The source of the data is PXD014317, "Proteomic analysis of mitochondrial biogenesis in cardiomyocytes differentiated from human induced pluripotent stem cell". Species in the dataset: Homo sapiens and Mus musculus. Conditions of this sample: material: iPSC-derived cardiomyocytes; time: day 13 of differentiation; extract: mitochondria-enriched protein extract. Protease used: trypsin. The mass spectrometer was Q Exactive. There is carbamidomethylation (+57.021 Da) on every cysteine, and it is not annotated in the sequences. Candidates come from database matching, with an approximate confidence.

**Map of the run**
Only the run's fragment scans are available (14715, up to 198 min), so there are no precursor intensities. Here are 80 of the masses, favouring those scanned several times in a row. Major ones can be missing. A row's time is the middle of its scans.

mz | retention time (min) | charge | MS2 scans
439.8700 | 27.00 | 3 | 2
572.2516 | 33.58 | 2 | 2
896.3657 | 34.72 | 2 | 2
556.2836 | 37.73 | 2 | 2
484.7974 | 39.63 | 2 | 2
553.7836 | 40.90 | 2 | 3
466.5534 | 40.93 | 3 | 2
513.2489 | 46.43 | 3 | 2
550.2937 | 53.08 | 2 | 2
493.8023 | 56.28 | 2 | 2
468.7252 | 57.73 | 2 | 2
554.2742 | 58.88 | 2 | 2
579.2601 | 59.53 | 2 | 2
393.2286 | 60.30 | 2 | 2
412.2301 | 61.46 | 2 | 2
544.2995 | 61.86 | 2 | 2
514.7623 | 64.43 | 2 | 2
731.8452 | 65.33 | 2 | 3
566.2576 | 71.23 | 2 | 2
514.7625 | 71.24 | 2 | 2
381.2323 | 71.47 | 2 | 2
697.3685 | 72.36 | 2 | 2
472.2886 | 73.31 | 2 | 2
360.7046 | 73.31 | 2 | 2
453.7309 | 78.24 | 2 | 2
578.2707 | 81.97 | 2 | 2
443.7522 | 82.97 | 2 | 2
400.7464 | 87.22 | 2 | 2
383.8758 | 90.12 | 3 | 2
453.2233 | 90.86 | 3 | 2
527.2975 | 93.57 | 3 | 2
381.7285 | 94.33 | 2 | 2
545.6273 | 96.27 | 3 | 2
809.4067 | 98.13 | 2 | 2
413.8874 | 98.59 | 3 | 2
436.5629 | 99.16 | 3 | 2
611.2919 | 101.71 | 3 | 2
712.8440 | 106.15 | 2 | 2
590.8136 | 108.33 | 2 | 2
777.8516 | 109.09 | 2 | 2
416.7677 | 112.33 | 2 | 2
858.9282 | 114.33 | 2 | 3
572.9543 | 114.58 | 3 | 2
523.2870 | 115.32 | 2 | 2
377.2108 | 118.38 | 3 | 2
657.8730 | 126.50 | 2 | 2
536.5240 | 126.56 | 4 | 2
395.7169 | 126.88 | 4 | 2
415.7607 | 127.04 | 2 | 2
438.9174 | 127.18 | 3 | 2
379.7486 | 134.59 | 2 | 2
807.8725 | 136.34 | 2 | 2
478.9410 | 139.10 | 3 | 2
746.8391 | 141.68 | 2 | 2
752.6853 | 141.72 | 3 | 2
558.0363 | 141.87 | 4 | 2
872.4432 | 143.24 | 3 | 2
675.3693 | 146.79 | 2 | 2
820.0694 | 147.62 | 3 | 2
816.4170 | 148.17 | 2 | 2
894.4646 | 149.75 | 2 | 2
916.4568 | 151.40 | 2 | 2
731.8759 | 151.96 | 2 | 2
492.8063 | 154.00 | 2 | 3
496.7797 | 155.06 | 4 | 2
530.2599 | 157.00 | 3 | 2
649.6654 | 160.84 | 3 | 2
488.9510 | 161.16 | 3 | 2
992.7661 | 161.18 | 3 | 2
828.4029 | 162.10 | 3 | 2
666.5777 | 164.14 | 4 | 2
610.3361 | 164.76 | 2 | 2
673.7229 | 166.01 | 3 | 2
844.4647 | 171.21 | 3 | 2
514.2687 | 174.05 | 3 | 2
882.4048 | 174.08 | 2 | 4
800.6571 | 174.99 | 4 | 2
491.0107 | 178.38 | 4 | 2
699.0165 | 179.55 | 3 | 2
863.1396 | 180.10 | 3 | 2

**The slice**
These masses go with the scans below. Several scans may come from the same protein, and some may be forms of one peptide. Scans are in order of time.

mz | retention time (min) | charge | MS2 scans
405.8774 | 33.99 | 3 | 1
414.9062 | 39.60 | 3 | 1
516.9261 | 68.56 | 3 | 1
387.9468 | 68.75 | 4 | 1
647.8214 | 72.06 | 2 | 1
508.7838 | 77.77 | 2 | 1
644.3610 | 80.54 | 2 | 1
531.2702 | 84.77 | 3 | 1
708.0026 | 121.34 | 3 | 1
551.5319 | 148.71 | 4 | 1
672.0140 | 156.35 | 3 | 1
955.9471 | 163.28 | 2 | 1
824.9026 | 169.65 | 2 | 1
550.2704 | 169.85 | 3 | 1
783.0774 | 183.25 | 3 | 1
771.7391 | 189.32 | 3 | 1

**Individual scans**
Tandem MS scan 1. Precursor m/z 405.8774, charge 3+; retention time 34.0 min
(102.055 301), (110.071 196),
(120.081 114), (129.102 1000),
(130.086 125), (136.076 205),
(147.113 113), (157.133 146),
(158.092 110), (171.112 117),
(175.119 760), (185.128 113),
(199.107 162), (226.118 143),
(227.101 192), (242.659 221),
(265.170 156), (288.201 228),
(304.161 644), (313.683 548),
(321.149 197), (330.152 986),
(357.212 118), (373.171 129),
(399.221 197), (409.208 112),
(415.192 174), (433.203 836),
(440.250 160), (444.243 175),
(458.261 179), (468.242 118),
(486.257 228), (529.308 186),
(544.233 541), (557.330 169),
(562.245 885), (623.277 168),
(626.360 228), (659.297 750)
What each peak is:
imm E	102.055
y1-NH3	158.092
y1	175.119
internal PE-CO	199.107
internal PE	227.101
y2	304.161
y5-H2O^2	321.149
y5^2	330.152
b3	357.212
y3-H2O	415.192
y3	433.203
internal KELS	458.261
y4-H2O	544.233
b5	557.330
y4	562.245
y5	659.297
Ranked matches: {"VKELSPEEER": 0.95}
Source protein: Glycogenin-2 (GYG2, O15488)

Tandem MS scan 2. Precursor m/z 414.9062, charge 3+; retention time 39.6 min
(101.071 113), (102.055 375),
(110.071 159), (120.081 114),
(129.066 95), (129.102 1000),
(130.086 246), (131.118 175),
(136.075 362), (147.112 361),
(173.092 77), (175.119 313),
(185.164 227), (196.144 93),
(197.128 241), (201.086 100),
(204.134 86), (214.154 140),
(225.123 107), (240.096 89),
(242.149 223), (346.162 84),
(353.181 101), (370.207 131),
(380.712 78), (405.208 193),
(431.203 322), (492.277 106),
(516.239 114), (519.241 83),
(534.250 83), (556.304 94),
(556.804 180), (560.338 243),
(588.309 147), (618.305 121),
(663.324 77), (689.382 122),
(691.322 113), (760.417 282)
What each peak is:
imm Q	101.071
imm E	102.055
y1-H2O	129.102
y1-NH3	130.086
y1	147.112
a2	214.154
b2-NH3	225.123
b2	242.149
b3-NH3	353.181
b3	370.207
y7^2	380.712
y9-H2O^2	492.277
y10-H2O^2	556.304
y10-NH3^2	556.804
y5	560.338
y6	689.382
y7	760.417
Ranked matches: {"IQQIAEGEKVK": 0.99}
Source protein: Flotillin-2 (FLOT2, Q14254)

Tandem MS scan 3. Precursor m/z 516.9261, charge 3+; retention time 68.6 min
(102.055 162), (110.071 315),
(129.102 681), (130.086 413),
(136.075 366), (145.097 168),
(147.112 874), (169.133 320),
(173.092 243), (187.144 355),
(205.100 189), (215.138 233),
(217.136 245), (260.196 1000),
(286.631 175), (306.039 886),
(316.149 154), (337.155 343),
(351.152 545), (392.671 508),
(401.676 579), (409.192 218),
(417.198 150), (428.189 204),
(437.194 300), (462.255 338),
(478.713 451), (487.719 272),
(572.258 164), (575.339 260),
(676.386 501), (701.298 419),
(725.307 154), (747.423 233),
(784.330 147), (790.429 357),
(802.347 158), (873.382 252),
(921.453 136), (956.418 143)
What each peak is:
imm E	102.055
imm H	110.071
y1-H2O	129.102
y1-NH3	130.086
imm Y	136.075
internal TA-CO	145.097
y1	147.112
internal TA	173.092
internal TL-CO	187.144
b3^2	205.100
internal TL	215.138
y2	260.196
b4^2	286.631
internal LSD	316.149
b5^2	351.152
b6-H2O^2	392.671
b6^2	401.676
b3	409.192
internal TLSD	417.198
b7-H2O^2	428.189
b7^2	437.194
y4	462.255
b8-H2O^2	478.713
b8^2	487.719
b4	572.258
y5	575.339
y6	676.386
b5	701.298
y7	747.423
b6-H2O	784.330
b6	802.347
b7	873.382
b8-H2O	956.418
Ranked matches: {"HRDYETATLSDIK": 0.99}
Source protein: Alpha-actinin-4 (ACTN4, O43707)

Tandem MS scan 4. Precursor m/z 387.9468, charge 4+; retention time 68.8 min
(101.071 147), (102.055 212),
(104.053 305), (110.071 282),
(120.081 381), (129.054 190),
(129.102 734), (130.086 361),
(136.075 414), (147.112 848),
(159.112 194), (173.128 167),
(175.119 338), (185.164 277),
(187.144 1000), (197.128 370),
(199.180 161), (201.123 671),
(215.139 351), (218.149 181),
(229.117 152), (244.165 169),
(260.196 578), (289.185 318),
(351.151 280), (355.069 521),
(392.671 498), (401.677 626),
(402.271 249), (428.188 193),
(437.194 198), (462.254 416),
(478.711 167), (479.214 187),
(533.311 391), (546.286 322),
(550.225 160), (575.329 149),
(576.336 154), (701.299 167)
Same neutral mass as scan 3, in a different charge state and at about the same time. Shared peaks include scan 3's b5, b5^2, b6^2, b7^2, y1, y2 and y4.
What each peak is:
imm E	102.055
imm H	110.071
y1-H2O	129.102
y1-NH3	130.086
imm Y	136.075
y1	147.112
y2	260.196
b5^2	351.151
b6-H2O^2	392.671
b6^2	401.677
b7-H2O^2	428.188
b7^2	437.194
y4	462.254
b8-H2O^2	478.711
b8-H2O^2 13C	479.214
b5	701.299
Ranked matches: {"HRDYETATLSDIK": 0.99}
Source protein: Alpha-actinin-4 (ACTN4, O43707)

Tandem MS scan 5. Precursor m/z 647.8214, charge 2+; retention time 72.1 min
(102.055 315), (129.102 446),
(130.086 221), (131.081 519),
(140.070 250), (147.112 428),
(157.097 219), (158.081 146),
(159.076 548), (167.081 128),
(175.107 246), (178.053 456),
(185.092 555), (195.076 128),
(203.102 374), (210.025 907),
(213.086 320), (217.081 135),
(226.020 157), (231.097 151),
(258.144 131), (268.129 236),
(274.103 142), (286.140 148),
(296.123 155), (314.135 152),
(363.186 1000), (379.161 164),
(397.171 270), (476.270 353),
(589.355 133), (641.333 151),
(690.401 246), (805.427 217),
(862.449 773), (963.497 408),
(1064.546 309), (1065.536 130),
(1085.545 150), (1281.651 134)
What each peak is:
imm E	102.055
y1-H2O	129.102
y1-NH3	130.086
y1	147.112
a2	203.102
b2-H2O	213.086
b2	231.097
y2-H2O	258.144
b3-H2O	314.135
y3	363.186
y7	862.449
y8	963.497
y9	1064.546
Ranked matches: {"TETTTEIRSEK": 0.90}
Source protein: Ankyrin-2 (ANK2, Q01484)

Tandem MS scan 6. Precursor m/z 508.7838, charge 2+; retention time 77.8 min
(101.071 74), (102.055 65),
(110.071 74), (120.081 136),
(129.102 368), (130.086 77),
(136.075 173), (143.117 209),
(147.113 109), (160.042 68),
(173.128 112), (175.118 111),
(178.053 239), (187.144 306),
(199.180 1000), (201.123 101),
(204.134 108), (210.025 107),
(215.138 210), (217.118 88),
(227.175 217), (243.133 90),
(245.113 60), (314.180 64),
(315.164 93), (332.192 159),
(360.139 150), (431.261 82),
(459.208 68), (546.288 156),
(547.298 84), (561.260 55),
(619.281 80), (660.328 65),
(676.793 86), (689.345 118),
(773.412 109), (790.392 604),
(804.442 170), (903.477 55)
What each peak is:
imm Q	101.071
y1-H2O	129.102
y1-NH3	130.086
y1	147.113
internal IT-CO	187.144
a2	199.180
y2	204.134
internal IT	215.138
internal TE[Methyl]-CO	217.118
b2	227.175
internal TE[Methyl]	245.113
y3-H2O	314.180
y3-NH3	315.164
y3	332.192
internal TE[Methyl]D	360.139
y4	431.261
internal TE[Methyl]DV	459.208
y5	546.288
y6	689.345
y7	790.392
y8	903.477
Ranked matches: {"LITE[Methyl]DVQGK": 0.90}
Source protein: Small ribosomal subunit protein eS1 (RPS3A, P61247)

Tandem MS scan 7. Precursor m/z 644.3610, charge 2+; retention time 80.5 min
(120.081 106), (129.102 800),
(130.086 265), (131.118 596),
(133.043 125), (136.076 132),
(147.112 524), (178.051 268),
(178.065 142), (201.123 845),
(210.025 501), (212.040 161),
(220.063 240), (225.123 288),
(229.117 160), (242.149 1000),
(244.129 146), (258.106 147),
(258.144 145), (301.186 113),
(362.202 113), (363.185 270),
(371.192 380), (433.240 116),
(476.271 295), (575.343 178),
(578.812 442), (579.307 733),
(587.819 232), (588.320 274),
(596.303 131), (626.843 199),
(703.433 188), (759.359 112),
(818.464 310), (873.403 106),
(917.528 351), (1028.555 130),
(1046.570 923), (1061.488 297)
What each peak is:
y1-H2O	129.102
y1-NH3	130.086
y1	147.112
internal LS	201.123
b2-NH3	225.123
b2	242.149
internal QE	258.106
y2-H2O	258.144
y3	363.185
b3	371.192
y4	476.271
y10-H2O^2	578.812
y10-NH3^2	579.307
y10^2	587.819
y10^2 13C	588.320
y8	917.528
y9-H2O	1028.555
y9	1046.570
Ranked matches: {"LQEELAKLSEK": 0.99}
Source protein: GRIP1-associated protein 1 (GRIPAP1, Q4V328)
Likely co-fragmented peptide: DISTNYYASQK, charge 2, m/z 645.30; its peaks: b2 229.117, y3 362.202, y4 433.240, y5 596.303, y7 873.403, y9 1061.488

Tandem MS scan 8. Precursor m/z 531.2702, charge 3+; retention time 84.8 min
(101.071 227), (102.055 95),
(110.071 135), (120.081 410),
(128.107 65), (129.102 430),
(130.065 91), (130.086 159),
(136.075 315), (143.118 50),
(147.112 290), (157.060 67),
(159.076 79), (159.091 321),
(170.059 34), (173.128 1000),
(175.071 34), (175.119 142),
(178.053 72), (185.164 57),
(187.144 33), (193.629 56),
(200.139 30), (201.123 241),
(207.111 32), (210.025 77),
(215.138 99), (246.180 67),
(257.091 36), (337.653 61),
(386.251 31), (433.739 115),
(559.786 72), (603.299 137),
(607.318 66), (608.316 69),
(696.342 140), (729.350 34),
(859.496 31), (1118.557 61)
What each peak is:
imm Q	101.071
imm E	102.055
y1-H2O	129.102
y1-NH3	130.086
y1	147.112
internal SS-H2O	157.060
imm W	159.091
a2	173.128
internal SS	175.071
b2	201.123
y2	246.180
y10^2	559.786
y11^2	603.299
y12^2	696.342
y10	1118.557
Ranked matches: {"TVWSSGDDKEQLVK": 0.90}
Source protein: Kunitz-type protease inhibitor 2 (SPINT2, O43291)

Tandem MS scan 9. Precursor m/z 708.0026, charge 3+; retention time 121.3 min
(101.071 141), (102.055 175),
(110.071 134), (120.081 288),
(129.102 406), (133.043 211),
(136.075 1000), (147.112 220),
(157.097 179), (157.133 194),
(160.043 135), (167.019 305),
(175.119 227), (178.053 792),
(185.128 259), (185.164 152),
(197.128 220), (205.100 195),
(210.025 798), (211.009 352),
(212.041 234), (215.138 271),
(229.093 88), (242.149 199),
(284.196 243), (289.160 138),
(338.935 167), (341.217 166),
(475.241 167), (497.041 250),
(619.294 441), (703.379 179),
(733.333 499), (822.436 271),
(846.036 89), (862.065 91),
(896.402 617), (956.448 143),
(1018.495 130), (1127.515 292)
What each peak is:
a1	102.055
imm Y	136.075
y1	175.119
a2	215.138
internal LGL	284.196
y3	289.160
y4	475.241
y6	619.294
y7	733.333
y8	896.402
Ranked matches: {"ELGLREENEGVYNGSWGGR": 0.90}
Source protein: Alpha-aminoadipic semialdehyde dehydrogenase (ALDH7A1, P49419)

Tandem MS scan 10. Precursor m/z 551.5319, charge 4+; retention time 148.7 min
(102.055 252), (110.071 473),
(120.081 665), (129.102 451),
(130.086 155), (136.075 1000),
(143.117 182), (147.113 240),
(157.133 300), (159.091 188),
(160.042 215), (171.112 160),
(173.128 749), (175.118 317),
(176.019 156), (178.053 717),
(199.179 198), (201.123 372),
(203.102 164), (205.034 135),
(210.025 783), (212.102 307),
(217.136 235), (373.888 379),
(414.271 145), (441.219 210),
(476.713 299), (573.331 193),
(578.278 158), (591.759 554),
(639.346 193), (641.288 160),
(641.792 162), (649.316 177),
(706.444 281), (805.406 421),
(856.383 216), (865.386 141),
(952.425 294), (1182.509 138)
What each peak is:
imm E	102.055
imm H	110.071
a2	173.128
y1	175.118
b2	201.123
y3	441.219
y8^2	476.713
y4	578.278
y10^2	591.759
b6	639.346
y11^2	641.288
y11^2 13C	641.792
y5	649.316
y7	865.386
y8	952.425
y10	1182.509
Ranked matches: {"SLNPNLLAVVTESTDAHHER": 0.99}
Source protein: ER membrane protein complex subunit 1 (EMC1, Q8N766)

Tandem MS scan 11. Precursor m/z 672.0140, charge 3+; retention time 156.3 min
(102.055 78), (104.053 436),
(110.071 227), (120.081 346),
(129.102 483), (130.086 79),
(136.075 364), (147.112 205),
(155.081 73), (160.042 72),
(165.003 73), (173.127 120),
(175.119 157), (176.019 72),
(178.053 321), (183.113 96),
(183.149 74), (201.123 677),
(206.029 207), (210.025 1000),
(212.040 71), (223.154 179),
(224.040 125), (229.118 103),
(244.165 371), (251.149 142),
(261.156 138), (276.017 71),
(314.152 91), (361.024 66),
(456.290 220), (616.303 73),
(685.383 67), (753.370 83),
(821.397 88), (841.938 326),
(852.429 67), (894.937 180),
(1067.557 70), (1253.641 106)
What each peak is:
imm E	102.055
imm M	104.053
imm F	120.081
y1-H2O	129.102
y1-NH3	130.086
y1	147.112
a2	173.127
b2-H2O	183.113
b2	201.123
y2	244.165
b3-H2O	314.152
internal PGFKGE	616.303
y6	685.383
y16^2	841.938
y12	1253.641
Ranked matches: {"ISMPGFKGEGPEVDVNLPK": 0.90}
Source protein: Neuroblast differentiation-associated protein AHNAK (AHNAK, Q09666)

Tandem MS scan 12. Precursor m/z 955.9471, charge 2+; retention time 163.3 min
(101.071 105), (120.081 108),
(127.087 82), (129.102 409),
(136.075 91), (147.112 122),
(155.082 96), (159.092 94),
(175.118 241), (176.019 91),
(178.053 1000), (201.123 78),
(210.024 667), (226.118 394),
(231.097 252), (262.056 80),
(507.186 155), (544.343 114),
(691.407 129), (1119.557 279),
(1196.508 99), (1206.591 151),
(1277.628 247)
What each peak is:
imm F	120.081
a2	127.087
y1-H2O	129.102
y1	147.112
b2	155.082
b3	226.118
y5	544.343
y6	691.407
y10	1119.557
y11	1206.591
y12	1277.628
Ranked matches: {"GPAFNM[Oxidation]ASPESDFGINLK": 0.90}
Source protein: Neuroblast differentiation-associated protein AHNAK (AHNAK, Q09666)

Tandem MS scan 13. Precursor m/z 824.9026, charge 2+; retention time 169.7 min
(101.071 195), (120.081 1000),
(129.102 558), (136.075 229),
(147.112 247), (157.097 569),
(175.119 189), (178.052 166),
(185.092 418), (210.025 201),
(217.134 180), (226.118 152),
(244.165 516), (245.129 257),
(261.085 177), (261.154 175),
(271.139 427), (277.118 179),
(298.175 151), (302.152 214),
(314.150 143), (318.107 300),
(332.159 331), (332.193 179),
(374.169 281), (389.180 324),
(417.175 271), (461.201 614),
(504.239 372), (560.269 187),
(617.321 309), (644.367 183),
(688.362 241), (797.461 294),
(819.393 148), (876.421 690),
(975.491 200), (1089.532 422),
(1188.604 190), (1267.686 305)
What each peak is:
imm F	120.081
y1-H2O	129.102
y1	147.112
a2	157.097
b2	185.092
internal PF-CO	217.134
internal PF	245.129
y2	261.154
internal NVG	271.139
internal FE	277.118
b3-H2O	314.150
b3	332.159
y3	332.193
internal PFE	374.169
b4	461.201
y5	504.239
b5	560.269
y6	617.321
y7	688.362
y8	819.393
y9	876.421
y10	975.491
y11	1089.532
y12	1188.604
Ranked matches: {"SPFEVNVGMALGDANK": 0.99}
Source protein: Filamin-C (FLNC, Q14315)

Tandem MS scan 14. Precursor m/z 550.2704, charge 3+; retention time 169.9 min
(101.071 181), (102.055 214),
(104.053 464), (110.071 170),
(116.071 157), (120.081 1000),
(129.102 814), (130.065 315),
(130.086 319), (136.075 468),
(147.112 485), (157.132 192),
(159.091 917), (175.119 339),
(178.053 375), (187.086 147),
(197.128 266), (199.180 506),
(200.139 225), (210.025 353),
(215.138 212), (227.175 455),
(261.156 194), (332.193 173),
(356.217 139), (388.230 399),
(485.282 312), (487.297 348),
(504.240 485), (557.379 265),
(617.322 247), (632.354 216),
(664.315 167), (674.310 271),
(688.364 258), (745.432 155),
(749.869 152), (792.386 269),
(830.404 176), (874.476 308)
Same neutral mass as scan 13, at another charge and at about the same time. Recurring here: that scan's y1, y2, y3, y5, y6 and y7.
What each peak is:
imm E	102.055
imm M	104.053
imm F	120.081
y1-H2O	129.102
y1-NH3	130.086
y1	147.112
y2	261.156
y3	332.193
y5	504.240
y6	617.322
b6	674.310
y7	688.364
b8	830.404
Ranked matches: {"SPFEVNVGMALGDANK": 0.99}
Source protein: Filamin-C (FLNC, Q14315)

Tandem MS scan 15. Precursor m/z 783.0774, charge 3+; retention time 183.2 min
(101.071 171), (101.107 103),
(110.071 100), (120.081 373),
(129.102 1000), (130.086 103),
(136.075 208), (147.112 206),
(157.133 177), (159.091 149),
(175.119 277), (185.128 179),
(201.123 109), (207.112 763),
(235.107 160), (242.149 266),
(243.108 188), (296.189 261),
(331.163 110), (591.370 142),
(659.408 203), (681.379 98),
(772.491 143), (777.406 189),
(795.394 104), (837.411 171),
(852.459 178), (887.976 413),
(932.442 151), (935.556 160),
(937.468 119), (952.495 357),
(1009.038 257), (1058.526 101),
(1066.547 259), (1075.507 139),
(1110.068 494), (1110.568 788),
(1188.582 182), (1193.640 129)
What each peak is:
imm Q	101.071
a1	101.107
imm F	120.081
y1	175.119
y4^2	296.189
b3	331.163
y4	591.370
y11^2	681.379
parent-NH3^3	777.406
y14^2	852.459
y15^2	887.976
y16^2	952.495
y17^2	1009.038
y18^2	1066.547
y19^2	1110.068
y19^2 13C	1110.568
Ranked matches: {"KSDLEANVEALTQEIDFLRR": 0.70, "KSDLEANVEALIQETDFLRR": 0.15}

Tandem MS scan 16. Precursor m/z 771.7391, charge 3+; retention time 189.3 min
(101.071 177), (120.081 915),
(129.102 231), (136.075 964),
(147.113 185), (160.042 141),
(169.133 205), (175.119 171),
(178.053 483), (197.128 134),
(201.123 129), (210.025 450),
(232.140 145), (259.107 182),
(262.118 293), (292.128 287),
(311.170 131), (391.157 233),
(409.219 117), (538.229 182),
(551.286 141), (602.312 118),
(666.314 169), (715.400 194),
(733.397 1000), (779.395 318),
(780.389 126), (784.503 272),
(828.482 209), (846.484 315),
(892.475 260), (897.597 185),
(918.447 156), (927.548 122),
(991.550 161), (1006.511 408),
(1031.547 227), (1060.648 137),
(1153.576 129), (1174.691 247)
What each peak is:
imm Q	101.071
imm F	120.081
y1-H2O	129.102
imm Y	136.075
y1	147.113
a2	201.123
y5	551.286
y6-CH4SO	602.312
y6	666.314
y7-CH4SO	715.400
y7	779.395
y8-CH4SO	828.482
y8	892.475
b8	918.447
y9-CH4SO	927.548
y9	991.550
b9	1031.547
Ranked matches: {"EVKDVAEFLYQVLIDSM[Oxidation]GLK": 0.90}
Source protein: Signal recognition particle receptor subunit beta (SRPRB, Q9Y5M8)

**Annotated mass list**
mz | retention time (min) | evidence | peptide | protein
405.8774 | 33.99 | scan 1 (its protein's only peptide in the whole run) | VKELSPEEER | GYG2 (rests on one peptide)
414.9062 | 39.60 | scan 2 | IQQIAEGEKVK | FLOT2
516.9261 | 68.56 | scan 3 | HRDYETATLSDIK | ACTN4
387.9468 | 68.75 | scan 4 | HRDYETATLSDIK | ACTN4
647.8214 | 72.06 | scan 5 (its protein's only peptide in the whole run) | TETTTEIRSEK | ANK2 (rests on one peptide)
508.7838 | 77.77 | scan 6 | LITE[Methyl]DVQGK | RPS3A
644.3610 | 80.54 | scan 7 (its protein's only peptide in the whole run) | LQEELAKLSEK | GRIPAP1 (rests on one peptide)
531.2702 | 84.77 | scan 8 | TVWSSGDDKEQLVK | SPINT2
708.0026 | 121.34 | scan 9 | ELGLREENEGVYNGSWGGR | ALDH7A1
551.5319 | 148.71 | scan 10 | SLNPNLLAVVTESTDAHHER | EMC1
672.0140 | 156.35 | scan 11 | ISMPGFKGEGPEVDVNLPK | AHNAK
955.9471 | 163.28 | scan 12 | GPAFNM[Oxidation]ASPESDFGINLK | AHNAK
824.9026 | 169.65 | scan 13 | SPFEVNVGMALGDANK | FLNC
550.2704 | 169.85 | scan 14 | SPFEVNVGMALGDANK | FLNC
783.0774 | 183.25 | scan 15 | KSDLEANVEALTQEIDFLRR (uncertain) | -
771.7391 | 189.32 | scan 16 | EVKDVAEFLYQVLIDSM[Oxidation]GLK | SRPRB

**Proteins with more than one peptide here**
- Scans 11 and 12: 2 peptides of Neuroblast differentiation-associated protein AHNAK (AHNAK, Q09666). These scans cover residues 3158-3176 and 5545-5562 of its 5890 residues.